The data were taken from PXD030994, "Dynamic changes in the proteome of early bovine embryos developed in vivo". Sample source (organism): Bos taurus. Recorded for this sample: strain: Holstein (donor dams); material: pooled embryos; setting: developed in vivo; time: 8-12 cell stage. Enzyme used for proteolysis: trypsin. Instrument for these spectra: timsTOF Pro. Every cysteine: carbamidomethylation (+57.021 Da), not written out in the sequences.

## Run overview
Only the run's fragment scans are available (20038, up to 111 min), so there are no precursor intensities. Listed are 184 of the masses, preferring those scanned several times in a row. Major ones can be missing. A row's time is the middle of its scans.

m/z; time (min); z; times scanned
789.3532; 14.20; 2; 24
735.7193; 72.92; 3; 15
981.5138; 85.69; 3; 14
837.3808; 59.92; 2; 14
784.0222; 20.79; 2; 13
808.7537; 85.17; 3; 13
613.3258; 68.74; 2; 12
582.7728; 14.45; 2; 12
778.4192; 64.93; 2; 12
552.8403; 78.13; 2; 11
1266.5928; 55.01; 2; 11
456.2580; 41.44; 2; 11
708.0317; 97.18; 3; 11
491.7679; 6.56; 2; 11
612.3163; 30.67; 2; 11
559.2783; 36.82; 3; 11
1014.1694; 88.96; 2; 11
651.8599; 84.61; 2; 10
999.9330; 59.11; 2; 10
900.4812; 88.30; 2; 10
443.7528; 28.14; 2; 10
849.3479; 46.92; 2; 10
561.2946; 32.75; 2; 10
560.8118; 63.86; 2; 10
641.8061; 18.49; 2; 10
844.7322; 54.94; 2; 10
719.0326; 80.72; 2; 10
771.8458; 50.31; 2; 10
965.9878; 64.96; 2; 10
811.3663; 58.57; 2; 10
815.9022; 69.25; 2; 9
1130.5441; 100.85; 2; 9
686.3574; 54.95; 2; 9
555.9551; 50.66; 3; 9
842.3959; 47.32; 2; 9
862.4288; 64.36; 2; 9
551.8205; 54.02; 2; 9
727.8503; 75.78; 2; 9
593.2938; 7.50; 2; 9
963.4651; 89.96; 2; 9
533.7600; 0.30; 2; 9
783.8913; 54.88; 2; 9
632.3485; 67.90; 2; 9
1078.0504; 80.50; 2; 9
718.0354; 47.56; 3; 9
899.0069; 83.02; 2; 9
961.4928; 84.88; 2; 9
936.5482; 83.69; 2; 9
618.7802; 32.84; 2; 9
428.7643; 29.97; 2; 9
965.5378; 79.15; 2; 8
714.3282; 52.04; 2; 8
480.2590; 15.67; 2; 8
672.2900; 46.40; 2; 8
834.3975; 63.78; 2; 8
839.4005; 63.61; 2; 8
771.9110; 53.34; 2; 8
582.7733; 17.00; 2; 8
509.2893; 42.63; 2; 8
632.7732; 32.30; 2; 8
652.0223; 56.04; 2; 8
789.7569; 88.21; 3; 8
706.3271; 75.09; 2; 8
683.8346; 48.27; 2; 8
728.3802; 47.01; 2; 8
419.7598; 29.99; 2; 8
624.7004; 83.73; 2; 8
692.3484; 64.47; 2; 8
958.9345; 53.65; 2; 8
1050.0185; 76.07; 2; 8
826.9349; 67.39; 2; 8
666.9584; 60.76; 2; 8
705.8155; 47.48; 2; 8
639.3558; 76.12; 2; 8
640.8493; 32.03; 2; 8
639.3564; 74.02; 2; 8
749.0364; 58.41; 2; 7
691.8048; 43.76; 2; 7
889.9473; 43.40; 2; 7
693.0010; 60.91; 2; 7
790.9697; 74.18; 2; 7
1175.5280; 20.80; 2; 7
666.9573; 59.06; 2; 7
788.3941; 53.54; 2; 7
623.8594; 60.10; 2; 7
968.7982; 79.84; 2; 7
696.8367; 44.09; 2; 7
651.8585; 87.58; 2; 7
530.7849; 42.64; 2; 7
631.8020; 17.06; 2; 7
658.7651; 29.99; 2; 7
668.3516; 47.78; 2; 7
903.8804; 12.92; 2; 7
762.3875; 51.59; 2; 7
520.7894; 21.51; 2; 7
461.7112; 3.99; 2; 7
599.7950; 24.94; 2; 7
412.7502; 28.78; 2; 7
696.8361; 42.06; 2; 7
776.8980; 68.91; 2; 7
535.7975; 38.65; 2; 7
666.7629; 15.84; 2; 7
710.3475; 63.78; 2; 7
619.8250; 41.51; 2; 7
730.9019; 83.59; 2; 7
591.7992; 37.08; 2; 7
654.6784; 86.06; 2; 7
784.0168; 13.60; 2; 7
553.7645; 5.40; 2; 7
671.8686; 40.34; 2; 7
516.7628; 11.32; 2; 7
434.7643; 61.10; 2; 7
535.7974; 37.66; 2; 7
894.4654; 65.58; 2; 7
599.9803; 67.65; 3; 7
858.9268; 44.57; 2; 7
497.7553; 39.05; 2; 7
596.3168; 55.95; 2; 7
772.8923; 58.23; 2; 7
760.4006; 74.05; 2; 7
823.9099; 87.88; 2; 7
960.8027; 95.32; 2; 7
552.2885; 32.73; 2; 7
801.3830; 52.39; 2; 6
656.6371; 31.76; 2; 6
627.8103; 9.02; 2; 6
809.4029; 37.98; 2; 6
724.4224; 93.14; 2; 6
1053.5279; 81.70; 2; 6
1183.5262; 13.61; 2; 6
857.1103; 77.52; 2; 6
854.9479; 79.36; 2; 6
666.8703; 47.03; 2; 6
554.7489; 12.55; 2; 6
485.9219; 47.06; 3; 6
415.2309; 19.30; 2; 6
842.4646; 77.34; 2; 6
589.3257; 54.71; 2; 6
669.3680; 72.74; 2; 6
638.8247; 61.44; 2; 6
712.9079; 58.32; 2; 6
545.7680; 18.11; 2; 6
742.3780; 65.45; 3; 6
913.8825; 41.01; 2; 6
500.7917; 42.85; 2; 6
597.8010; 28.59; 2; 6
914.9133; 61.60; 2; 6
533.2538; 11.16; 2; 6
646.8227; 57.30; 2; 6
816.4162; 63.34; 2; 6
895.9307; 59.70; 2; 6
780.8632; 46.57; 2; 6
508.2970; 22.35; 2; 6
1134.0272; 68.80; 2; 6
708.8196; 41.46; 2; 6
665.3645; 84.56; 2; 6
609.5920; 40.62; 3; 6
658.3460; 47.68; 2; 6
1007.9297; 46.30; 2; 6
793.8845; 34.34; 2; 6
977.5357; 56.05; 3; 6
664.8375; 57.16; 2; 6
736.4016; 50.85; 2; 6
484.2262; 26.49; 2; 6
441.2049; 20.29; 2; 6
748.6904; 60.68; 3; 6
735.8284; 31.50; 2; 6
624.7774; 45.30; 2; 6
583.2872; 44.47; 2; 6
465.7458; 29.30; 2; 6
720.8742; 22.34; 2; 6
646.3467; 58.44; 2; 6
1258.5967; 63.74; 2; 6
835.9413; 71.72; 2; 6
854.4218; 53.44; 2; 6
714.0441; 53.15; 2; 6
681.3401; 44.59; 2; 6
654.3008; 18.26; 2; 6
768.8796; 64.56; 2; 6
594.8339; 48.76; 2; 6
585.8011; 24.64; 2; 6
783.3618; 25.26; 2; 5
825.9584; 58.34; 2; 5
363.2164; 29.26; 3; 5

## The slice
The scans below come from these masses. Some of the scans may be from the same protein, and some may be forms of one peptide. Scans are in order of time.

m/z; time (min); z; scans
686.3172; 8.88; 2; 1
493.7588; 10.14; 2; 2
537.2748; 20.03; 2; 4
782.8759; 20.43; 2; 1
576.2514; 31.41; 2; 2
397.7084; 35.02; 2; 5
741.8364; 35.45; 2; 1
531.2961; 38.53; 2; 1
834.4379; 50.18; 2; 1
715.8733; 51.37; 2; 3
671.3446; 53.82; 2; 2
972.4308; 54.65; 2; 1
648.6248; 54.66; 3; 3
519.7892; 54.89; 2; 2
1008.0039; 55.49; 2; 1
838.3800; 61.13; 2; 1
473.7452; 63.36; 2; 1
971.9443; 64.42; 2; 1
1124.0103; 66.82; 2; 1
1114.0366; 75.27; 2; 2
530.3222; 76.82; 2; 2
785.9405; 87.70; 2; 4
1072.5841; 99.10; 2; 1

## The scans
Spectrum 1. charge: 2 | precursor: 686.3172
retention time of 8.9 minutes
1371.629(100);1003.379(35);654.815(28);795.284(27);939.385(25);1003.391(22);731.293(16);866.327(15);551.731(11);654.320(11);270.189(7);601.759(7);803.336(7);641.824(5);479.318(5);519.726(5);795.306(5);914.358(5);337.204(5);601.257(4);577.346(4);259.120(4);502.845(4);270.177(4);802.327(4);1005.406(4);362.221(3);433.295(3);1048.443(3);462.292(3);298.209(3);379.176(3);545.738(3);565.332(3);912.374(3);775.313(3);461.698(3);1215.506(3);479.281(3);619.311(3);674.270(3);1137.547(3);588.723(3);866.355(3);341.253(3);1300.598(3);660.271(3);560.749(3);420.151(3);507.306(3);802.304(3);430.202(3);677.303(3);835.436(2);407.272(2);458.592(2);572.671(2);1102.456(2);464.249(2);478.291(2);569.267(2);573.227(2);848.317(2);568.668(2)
Best candidate: AVVVHAGEDDM[Oxidation]GR
Probability: 99%
Explained peaks:
270.177 b3
379.176 y3
430.202 y4-CH4SO
551.731 y10++
569.267 y11-CH4SO++
577.346 b6
601.257 y11++
654.320 p-CH4SO++
674.270 y6-CH4SO
677.303 p-H2O++
731.293 y7-CH4SO
795.284 y7
802.327 y8-CH4SO
848.317 y8-H2O
866.327 y8
939.385 y9-CH4SO
1003.391 y9
1102.456 y10
1300.598 y12
1371.629 p

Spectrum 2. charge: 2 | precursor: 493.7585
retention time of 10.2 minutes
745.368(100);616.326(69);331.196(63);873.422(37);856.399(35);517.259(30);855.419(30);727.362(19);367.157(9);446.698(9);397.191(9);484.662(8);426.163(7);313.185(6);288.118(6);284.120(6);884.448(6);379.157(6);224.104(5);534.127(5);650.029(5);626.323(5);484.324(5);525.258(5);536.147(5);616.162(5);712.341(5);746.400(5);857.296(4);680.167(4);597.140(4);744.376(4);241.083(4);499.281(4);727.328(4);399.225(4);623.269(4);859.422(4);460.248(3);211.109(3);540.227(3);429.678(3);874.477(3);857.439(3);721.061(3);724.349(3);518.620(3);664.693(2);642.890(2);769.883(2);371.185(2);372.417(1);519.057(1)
Best candidate: IQEVGEPSK
Probability: 99%
Explained peaks:
284.120 int(GEP)
313.185 y3-H2O
331.196 y3
517.259 y5
616.326 y6
727.362 y7-H2O
745.368 y7
855.419 y8-H2O
856.399 y8-NH3
873.422 y8

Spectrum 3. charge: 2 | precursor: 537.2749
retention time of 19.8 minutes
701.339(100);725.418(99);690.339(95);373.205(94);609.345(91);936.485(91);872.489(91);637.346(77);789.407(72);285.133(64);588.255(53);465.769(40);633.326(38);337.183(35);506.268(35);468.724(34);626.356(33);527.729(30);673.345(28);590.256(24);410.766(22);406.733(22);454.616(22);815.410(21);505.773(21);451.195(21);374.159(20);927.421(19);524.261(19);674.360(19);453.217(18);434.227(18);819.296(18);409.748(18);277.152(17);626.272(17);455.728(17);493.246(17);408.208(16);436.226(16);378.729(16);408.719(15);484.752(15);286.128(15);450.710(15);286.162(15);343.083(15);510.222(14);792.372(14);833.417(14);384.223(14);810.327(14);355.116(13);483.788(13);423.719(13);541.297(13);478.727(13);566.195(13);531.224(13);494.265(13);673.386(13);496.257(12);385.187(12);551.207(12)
Best candidate: HFVGM[Oxidation]LPEK
Probability: 99%
Explained peaks:
285.133 b2
373.205 y3
451.195 int(FVGM[Oxidation])
524.261 b5-CH4SO
588.255 b5
633.326 y5
637.346 b6-CH4SO
673.345 a6
690.339 y6
701.339 b6
725.418 y7-CH4SO
789.407 y7
927.421 b8
936.485 y8

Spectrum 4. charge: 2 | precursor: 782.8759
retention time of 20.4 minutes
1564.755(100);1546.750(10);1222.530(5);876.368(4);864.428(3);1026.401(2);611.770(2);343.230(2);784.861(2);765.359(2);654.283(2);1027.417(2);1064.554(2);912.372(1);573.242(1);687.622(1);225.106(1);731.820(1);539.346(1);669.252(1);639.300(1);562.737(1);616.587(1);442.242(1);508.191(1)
Best candidate: HSDVNTEENPVPVK
Probability: 90%
Explained peaks:
343.230 y3
539.346 y5
611.770 b11++
654.283 b6
912.372 b8
1026.401 b9
1222.530 b11
1564.755 p

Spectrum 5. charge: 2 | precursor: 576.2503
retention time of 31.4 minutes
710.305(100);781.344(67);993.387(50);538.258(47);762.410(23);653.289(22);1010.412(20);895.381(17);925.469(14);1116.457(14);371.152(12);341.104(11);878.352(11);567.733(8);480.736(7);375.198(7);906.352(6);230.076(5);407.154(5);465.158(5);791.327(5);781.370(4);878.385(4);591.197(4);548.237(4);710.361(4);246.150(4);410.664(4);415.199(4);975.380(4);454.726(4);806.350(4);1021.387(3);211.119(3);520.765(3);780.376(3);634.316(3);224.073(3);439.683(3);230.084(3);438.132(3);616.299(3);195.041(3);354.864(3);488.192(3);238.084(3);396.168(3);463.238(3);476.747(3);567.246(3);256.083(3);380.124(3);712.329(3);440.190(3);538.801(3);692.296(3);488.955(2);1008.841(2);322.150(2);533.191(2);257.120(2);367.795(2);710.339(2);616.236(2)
Best candidate: [Acetyl]-VDNAGDYEAR
Probability: 99%
Explained peaks:
230.076 int(DN)
371.152 b3
375.198 y3
407.154 int(AGDY)
439.683 y8-NH3++
465.158 int(GDYE)
538.258 y4
567.246 p-H2O++
567.733 p-NH3++
653.289 y5
692.296 y6-H2O
710.305 y6
781.344 y7
878.352 y8-NH3
895.381 y8
906.352 b8
993.387 y9-NH3
1010.412 y9

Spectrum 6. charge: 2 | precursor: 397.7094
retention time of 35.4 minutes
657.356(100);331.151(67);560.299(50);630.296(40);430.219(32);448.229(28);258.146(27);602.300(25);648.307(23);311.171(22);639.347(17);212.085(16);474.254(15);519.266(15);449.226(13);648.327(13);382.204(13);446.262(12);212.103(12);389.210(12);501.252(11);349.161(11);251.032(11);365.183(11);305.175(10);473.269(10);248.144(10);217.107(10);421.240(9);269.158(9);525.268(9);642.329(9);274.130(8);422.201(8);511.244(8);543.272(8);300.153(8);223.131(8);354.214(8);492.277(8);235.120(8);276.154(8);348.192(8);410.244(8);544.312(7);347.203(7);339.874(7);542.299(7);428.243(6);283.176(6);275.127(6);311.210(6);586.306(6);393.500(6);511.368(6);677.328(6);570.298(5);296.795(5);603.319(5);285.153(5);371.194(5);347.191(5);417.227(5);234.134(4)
Best candidate: HPNVAEK
Probability: 99%
Explained peaks:
212.103 int(PN)
217.107 b2-H2O
235.120 b2
258.146 y2-H2O
276.154 y2
285.153 int(NVA)
300.153 int(VAE)
311.171 int(PNV)
331.151 b3-H2O
347.191 y3
349.161 b3
382.204 int(PNVA)
428.243 y4-H2O
430.219 b4-H2O
446.262 y4
448.229 b4
501.252 b5-H2O
519.266 b5
542.299 y5-H2O
543.272 y5-NH3
560.299 y5
630.296 b6-H2O
639.347 y6-H2O
648.307 b6
657.356 y6

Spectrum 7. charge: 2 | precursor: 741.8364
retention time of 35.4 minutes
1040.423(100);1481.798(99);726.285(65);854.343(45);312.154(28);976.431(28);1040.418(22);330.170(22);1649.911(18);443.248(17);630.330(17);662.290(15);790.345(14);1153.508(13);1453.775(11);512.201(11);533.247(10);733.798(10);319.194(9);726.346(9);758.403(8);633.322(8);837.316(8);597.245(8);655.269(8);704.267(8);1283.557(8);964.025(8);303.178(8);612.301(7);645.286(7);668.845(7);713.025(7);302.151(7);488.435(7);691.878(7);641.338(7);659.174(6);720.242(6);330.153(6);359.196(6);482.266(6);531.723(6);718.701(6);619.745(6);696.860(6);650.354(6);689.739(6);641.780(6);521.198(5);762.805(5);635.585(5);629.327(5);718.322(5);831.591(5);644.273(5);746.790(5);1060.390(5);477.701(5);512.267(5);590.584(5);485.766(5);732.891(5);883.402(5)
Best candidate: VTEIWQEM[Oxidation]M[Oxidation]QR
Probability: 99%
Explained peaks:
303.178 y2
312.154 b3-H2O
443.248 b4
512.201 y7-NH3++
533.247 y4-CH4SO
597.245 y4
629.327 b5
641.780 y9++
662.290 y5-CH4SO
726.285 y5
790.345 y6-CH4SO
837.316 y6-NH3
854.343 y6
976.431 y7-CH4SO
1040.423 y7
1153.508 y8

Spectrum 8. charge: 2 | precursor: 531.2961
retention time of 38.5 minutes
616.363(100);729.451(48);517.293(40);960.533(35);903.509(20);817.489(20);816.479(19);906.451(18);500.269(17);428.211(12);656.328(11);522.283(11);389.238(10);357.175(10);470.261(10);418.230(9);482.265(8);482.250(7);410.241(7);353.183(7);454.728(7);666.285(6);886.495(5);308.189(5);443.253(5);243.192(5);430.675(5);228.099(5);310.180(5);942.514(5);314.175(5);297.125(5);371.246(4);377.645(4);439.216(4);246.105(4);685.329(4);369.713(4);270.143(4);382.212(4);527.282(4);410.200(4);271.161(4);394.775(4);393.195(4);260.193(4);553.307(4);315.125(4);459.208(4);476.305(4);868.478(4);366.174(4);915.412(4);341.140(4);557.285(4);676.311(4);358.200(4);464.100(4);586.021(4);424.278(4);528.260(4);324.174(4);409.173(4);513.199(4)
Best candidate: TGSSIVQELK
Probability: 99%
Explained peaks:
228.099 b3-H2O
246.105 b3
260.193 y2
315.125 b4-H2O
357.175 int(VQE)
389.238 y3
428.211 b5-H2O
443.253 y8-H2O++
470.261 int(IVQE)
500.269 y4-NH3
517.293 y4
522.283 p-H2O++
527.282 b6-H2O
616.363 y5
656.328 b7-NH3
729.451 y6
816.479 y7
817.489 y7 isotope
886.495 y8-NH3
903.509 y8
942.514 y9-H2O
960.533 y9

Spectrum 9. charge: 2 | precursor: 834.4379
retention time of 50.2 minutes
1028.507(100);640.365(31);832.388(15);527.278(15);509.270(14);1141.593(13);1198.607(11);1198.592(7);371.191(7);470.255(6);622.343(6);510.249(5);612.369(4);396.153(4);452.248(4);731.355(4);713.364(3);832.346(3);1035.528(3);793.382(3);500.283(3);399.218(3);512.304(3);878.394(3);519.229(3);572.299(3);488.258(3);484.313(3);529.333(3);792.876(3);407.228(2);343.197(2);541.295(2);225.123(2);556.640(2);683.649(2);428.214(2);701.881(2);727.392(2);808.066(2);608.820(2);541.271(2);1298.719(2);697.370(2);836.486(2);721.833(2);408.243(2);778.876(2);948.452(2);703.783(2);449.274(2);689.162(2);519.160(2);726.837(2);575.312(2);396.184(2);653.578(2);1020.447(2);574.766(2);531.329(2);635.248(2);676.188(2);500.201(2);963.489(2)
Best candidate: ELQVGIPVTNEQGQR
Probability: 99%
Explained peaks:
225.123 b2-H2O
343.197 a3
371.191 b3
452.248 b4-H2O
470.255 b4
488.258 y4
509.270 b5-H2O
510.249 b5-NH3
527.278 b5
612.369 a6
640.365 b6
713.364 y13++
832.388 y7
836.486 b8
1028.507 y9
1141.593 y10
1198.607 y11

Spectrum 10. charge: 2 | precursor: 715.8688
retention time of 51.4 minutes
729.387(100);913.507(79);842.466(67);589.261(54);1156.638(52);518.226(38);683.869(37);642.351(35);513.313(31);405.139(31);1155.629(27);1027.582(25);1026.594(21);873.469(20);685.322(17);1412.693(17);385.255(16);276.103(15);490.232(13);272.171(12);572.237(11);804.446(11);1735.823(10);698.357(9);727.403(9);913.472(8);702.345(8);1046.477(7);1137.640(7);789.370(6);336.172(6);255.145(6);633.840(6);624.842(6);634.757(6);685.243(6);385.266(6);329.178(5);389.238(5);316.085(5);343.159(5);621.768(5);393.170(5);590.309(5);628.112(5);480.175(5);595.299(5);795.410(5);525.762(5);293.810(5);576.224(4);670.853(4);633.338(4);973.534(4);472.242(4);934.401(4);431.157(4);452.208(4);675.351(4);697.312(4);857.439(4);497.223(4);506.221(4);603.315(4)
Best candidate: M[Oxidation]QELALSEGALPR
Probability: 99%
Explained peaks:
255.145 y2-NH3
272.171 y2
276.103 b2
385.255 y3
405.139 b3
490.232 a4
513.313 y5
518.226 b4
572.237 b5-NH3
589.261 b5
633.338 y12-H2O++
633.840 y12-NH3++
642.351 y6
683.869 p-CH4SO++
685.322 b6-NH3
702.345 b6
729.387 y7
789.370 b7
842.466 y8
913.507 y9
1026.594 y10
1046.477 b10
1155.629 y11

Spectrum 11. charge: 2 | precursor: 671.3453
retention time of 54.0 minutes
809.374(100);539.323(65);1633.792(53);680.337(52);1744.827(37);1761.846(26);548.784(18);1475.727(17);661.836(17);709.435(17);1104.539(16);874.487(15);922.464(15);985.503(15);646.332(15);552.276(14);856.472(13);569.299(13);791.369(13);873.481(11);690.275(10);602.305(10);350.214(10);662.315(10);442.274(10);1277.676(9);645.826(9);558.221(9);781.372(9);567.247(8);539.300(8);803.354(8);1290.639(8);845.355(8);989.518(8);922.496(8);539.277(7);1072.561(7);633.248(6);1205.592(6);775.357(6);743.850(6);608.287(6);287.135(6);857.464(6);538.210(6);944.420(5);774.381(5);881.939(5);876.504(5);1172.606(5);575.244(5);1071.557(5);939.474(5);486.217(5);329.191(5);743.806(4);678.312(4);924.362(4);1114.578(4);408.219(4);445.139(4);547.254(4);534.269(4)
Best candidate: DLQEM[Oxidation]GIPLGPR
Probability: 99%
Explained peaks:
329.191 y3
442.274 y4
486.217 b4
539.323 y5
548.784 y10-NH3++
633.248 b5
690.275 b6
709.435 y7
775.357 a7
803.354 b7
856.472 y8
985.503 y9

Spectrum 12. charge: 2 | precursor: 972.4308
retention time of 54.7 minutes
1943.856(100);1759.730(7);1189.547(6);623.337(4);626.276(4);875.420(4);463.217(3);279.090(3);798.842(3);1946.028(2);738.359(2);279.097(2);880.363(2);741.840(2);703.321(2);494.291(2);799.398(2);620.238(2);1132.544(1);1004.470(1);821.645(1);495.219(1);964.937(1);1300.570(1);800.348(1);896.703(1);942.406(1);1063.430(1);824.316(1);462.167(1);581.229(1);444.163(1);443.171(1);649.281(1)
Best candidate: ALYDYEGQEHDELSFK
Probability: 99%
Explained peaks:
463.217 b4
494.291 y4
495.219 int(HDEL)
623.337 y5
626.276 b5
738.359 y6
798.842 y13++
875.420 y7
880.363 y14++
1004.470 y8
1132.544 y9
1189.547 y10
1300.570 y11-H2O
1759.730 y14
1943.856 p

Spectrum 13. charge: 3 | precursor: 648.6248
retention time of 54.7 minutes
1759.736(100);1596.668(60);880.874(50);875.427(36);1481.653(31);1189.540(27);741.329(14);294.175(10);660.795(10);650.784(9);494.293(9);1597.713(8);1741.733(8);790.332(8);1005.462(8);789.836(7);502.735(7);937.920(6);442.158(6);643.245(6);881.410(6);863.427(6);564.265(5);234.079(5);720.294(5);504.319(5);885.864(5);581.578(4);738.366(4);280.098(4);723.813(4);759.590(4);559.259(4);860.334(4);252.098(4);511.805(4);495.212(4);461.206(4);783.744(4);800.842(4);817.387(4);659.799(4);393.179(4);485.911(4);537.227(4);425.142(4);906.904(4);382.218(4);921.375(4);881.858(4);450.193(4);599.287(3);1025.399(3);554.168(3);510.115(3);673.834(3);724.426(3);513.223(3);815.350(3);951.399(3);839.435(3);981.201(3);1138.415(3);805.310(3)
Same neutral mass as scan 12, at another charge and at about the same time. Shared peaks include scan 12's y4, y6, y7, y10 and y14.
Best candidate: ALYDYEGQEHDELSFK
Probability: 99%
Explained peaks:
294.175 y2
442.158 int(YDY)
494.293 y4
502.735 y8++
650.784 y11-H2O++
659.799 y11++
738.366 y6
741.329 y12++
789.836 y13-H2O++
790.332 y13-NH3++
875.427 y7
1189.540 y10
1481.653 y12
1596.668 y13
1741.733 y14-H2O
1759.736 y14

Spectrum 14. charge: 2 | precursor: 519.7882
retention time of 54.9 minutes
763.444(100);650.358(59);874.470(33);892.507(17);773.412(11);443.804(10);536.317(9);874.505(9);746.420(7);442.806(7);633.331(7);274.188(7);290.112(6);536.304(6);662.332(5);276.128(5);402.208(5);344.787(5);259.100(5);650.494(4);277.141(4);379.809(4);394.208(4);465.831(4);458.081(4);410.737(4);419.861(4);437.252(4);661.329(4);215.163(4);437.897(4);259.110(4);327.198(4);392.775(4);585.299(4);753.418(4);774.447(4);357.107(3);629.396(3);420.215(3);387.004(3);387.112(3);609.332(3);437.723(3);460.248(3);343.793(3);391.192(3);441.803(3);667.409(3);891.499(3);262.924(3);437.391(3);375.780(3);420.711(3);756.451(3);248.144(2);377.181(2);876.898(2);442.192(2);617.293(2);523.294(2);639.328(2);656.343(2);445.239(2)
Best candidate: FQINVYVR
Probability: 99%
Explained peaks:
259.110 b2-NH3
274.188 y2
377.181 int(NVY)
437.252 y3
536.317 y4
585.299 b5-NH3
633.331 y5-NH3
650.358 y5
746.420 y6-NH3
763.444 y6
874.470 y7-NH3
891.499 y7

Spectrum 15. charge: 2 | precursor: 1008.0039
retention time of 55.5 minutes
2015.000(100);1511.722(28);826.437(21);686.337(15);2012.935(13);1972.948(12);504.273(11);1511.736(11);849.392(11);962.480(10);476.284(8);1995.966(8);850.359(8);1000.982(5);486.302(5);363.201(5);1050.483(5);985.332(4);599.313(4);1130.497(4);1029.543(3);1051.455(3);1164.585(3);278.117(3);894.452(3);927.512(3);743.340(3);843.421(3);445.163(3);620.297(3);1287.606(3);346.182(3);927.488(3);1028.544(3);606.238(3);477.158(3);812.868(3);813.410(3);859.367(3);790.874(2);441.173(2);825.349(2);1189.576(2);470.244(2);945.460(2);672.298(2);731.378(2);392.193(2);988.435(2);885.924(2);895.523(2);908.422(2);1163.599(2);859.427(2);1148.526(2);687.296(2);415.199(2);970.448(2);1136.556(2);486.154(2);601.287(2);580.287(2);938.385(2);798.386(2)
Best candidate: LGGYLPEEQTTPENPTIR
Probability: 90%
Explained peaks:
476.284 a5
486.302 y4
504.273 b5
826.437 y7
859.427 b8
885.924 y15-NH3++
894.452 y15++
927.488 y8
970.448 b9-NH3
1028.544 y9
1189.576 b11
1511.722 b14-H2O
1511.736 y13
2015.000 p

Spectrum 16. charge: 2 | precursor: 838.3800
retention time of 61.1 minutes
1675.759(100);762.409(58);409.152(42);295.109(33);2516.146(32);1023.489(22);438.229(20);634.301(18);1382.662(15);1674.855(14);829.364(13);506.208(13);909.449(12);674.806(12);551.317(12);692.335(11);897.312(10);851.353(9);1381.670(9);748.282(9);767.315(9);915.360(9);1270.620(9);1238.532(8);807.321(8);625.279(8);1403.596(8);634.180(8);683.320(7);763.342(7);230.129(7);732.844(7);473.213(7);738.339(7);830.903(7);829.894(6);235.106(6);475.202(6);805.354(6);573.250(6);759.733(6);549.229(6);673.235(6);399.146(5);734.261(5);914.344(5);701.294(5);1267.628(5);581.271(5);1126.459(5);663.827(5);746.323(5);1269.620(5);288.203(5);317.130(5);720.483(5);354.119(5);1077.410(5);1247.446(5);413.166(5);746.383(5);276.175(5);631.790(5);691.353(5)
Best candidate: FM[Oxidation]NPFNM[Oxidation]PNLYQK
Probability: 99%
Explained peaks:
295.109 b2
409.152 b3
438.229 y3
473.213 int(NPFN)
506.208 b4
551.317 y4
634.301 y10++
762.409 y6
767.315 b6
829.364 p-H2O++
897.312 b7-NH3
909.449 y7
914.344 b7
1023.489 y8
1238.532 b10
1267.628 y10
1381.670 y11
1382.662 y11 isotope
1675.759 p

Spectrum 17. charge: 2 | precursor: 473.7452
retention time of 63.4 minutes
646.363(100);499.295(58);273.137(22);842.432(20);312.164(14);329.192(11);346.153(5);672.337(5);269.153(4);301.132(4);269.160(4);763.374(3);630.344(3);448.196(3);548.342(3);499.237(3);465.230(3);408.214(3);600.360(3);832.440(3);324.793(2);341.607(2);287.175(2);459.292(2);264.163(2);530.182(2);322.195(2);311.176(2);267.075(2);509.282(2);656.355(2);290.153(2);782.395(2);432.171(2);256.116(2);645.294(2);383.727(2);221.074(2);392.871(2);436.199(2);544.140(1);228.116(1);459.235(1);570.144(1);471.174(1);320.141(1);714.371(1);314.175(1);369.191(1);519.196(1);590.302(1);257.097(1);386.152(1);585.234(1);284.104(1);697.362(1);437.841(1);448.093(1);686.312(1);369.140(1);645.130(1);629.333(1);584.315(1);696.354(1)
Best candidate: NWFGLPGR
Probability: 98%
Explained peaks:
273.137 a2
284.104 b2-NH3
301.132 b2
312.164 y3-NH3
329.192 y3
408.214 y7-NH3++
448.196 b3
465.230 p-NH3++
499.295 y5
629.333 y6-NH3
646.363 y6
832.440 y7

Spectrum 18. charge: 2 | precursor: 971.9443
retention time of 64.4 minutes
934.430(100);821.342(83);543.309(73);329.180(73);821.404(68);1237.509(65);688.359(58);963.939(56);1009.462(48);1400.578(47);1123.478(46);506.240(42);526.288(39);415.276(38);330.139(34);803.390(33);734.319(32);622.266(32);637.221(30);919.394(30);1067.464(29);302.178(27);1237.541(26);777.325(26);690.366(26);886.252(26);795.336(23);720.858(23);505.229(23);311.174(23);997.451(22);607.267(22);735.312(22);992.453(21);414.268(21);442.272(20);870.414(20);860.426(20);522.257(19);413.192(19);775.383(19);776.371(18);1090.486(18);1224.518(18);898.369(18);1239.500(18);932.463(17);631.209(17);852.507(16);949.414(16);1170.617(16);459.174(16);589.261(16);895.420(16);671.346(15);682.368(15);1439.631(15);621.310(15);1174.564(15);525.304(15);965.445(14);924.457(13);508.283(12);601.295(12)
Best candidate: TLNLTYDGMLSNDGGM[Oxidation]PK
Probability: 90%
Explained peaks:
311.174 b3-H2O
329.180 b3
414.268 a4
442.272 b4
525.304 b5-H2O
526.288 b5-NH3
543.309 b5
688.359 b6-H2O
734.319 y7
803.390 b7-H2O
821.342 y8
821.404 b7
860.426 b8-H2O
934.430 y9
992.453 b9-NH3
1009.462 b9
1237.509 y12
1400.578 y13

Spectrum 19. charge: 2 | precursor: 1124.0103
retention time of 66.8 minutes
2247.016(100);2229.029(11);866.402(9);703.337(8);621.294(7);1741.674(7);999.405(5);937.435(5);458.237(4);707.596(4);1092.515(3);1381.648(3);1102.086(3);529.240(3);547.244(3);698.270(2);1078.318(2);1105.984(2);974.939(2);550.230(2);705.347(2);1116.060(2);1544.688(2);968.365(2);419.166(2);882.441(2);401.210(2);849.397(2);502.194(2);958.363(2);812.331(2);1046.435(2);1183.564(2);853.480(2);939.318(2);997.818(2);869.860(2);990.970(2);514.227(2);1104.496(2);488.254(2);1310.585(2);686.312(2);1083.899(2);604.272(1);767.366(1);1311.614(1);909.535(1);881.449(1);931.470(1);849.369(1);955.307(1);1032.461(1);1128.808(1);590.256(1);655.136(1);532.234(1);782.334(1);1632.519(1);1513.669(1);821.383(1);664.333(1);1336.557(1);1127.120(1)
Best candidate: ALNTM[Oxidation]GVYAGQEDFIYGEPR
Probability: 90%
Explained peaks:
401.210 y3
458.237 y4
529.240 b5-H2O
547.244 b5
604.272 b6
621.294 y5
686.312 b7-NH3
703.337 b7
849.369 b8-NH3
866.402 b8
881.449 y7
937.435 b9
974.939 y17++
1104.496 b11-H2O
1310.585 y11
1381.648 y12
1513.669 b14
1544.688 y13
2247.016 p

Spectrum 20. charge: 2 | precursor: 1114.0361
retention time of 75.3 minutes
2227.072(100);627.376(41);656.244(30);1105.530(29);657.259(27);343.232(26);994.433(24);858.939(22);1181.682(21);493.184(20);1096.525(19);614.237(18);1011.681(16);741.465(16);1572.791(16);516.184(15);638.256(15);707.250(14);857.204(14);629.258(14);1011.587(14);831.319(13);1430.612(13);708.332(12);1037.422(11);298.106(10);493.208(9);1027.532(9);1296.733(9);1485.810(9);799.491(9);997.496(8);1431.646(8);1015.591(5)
Best candidate: ESEFYSSTDGLDVGIGQVPVK
Probability: 90%
Explained peaks:
343.232 y3
493.184 b4
627.376 y6
638.256 b5-H2O
656.244 b5
858.939 y17-H2O++
997.496 y19-NH3++
1011.587 y10
1105.530 p-NH3++
1181.682 y12
1296.733 y13
1430.612 b13
2227.072 p

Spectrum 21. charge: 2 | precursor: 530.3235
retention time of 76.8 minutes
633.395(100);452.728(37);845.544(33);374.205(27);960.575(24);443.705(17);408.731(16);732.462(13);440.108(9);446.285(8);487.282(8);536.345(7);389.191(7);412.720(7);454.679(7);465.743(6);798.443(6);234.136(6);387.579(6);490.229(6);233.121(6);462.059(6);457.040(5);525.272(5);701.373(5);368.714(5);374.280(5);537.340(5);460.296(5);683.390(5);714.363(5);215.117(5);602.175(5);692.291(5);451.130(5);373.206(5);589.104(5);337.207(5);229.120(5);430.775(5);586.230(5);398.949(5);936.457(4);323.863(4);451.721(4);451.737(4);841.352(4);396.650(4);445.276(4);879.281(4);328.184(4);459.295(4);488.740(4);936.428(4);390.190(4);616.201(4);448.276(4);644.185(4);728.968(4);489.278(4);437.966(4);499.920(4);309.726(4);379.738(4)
Best candidate: VDLVPYLLK
Probability: 99%
Explained peaks:
328.184 b3
374.205 int(PYL)
536.345 y4
633.395 y5
732.462 y6
845.544 y7
960.575 y8

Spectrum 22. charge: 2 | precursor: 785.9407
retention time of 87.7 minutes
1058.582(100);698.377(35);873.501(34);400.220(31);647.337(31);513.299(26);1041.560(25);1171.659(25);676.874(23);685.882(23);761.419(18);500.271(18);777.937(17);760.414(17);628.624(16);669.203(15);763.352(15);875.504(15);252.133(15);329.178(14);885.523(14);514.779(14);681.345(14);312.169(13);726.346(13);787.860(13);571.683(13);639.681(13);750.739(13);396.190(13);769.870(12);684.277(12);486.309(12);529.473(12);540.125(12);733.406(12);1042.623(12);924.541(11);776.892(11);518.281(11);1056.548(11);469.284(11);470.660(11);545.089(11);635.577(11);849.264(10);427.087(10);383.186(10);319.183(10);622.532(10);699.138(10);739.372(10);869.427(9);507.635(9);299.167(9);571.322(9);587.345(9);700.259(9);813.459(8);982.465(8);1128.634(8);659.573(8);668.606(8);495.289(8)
Best candidate: SLQALGQIIETELR
Probability: 99%
Explained peaks:
299.167 int(LGQ)
329.178 b3
383.186 b4-NH3
400.220 b4
495.289 b5-H2O
500.271 y4-H2O
513.299 b5
518.281 y4
647.337 y5
676.874 y12-H2O++
681.345 b7-NH3
685.882 y12++
698.377 b7
733.406 y13-H2O++
760.414 y6
873.501 y7
924.541 b9
1041.560 y9-NH3
1058.582 y9
1171.659 y10

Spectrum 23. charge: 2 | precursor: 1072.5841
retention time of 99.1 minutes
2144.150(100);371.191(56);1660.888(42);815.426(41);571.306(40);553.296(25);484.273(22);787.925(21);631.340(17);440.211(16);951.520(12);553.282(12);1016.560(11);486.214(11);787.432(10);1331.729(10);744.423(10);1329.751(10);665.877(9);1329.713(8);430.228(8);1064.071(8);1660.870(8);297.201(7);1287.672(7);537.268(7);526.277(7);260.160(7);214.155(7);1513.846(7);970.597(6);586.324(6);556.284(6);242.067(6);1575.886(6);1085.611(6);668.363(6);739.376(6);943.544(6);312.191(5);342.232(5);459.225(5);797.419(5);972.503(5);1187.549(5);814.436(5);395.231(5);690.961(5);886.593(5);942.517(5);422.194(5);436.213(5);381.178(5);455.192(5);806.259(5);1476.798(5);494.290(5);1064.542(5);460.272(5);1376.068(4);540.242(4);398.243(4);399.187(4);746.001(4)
Best candidate: IEQLSPFPFDLLLQEVQK
Probability: 99%
Explained peaks:
371.191 b3
484.273 b4
553.296 b5-H2O
571.306 b5
586.324 int(PFDLL)
631.340 y5
668.363 b6
744.423 y6
787.432 y13++
797.419 b7-H2O
815.426 b7
942.517 y16-H2O++
951.520 y16++
970.597 y8
1064.071 p-NH3++
1085.611 y9
1287.672 b11
1329.751 y11
1476.798 y12
1513.846 b13
1660.888 y14
2144.150 p

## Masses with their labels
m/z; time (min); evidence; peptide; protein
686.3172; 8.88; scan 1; AVVVHAGEDDM[Oxidation]GR; SOD3
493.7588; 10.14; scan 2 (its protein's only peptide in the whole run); IQEVGEPSK; SEC62 (rests on one peptide)
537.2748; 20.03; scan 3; HFVGM[Oxidation]LPEK; DSTN
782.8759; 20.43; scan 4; HSDVNTEENPVPVK; DDHD2
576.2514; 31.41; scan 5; [Acetyl]-VDNAGDYEAR; OOEP
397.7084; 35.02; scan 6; HPNVAEK; Protease 1 (P15636) of Achromobacter lyticus, a contaminant
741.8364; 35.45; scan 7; VTEIWQEM[Oxidation]M[Oxidation]QR; SOD3
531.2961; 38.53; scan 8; TGSSIVQELK; SYPL1
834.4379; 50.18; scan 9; ELQVGIPVTNEQGQR; SFXN3
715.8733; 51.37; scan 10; M[Oxidation]QELALSEGALPR; DNAJC13
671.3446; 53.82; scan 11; DLQEM[Oxidation]GIPLGPR; DDHD2
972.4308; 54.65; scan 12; ALYDYEGQEHDELSFK; PACSIN2
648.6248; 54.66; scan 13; ALYDYEGQEHDELSFK; PACSIN2
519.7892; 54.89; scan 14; FQINVYVR; SCARB2
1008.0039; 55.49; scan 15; LGGYLPEEQTTPENPTIR; DNAJC13
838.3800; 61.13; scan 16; FM[Oxidation]NPFNM[Oxidation]PNLYQK; STIP1
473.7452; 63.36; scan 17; NWFGLPGR; VTN
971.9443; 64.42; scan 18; TLNLTYDGMLSNDGGM[Oxidation]PK; MAGE domain-containing protein (G3MYS0)
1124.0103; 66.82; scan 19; ALNTM[Oxidation]GVYAGQEDFIYGEPR; MAGE domain-containing protein (G3MYS0)
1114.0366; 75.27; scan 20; ESEFYSSTDGLDVGIGQVPVK; DDHD2
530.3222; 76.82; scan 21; VDLVPYLLK; DNAJC13
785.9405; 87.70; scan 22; SLQALGQIIETELR; FARSA
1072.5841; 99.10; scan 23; IEQLSPFPFDLLLQEVQK; OGDH

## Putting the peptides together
- Scans 1 and 7: 2 peptides of Superoxide dismutase [Cu-Zn] (SOD3, A0AAA9TFG3). These scans cover residues 97-107 and 236-248 of its 299 residues.
- Scans 4, 11 and 20: 3 peptides of DDHD domain containing 2 (DDHD2, A0AAA9SFI1). These scans cover residues 422-433, 468-488 and 626-639 of its 731 residues.
- Scans 10, 15 and 21: 3 peptides of DnaJ heat shock protein family (Hsp40) member C13 (DNAJC13, A0AAA9SZH0). These scans cover residues 659-671, 1648-1665 and 2190-2198 of its 2302 residues.
- Scans 18 and 19: 2 peptides of MAGE domain-containing protein (LOC508073, G3MYS0). These scans cover residues 192-209 and 235-254 of its 348 residues.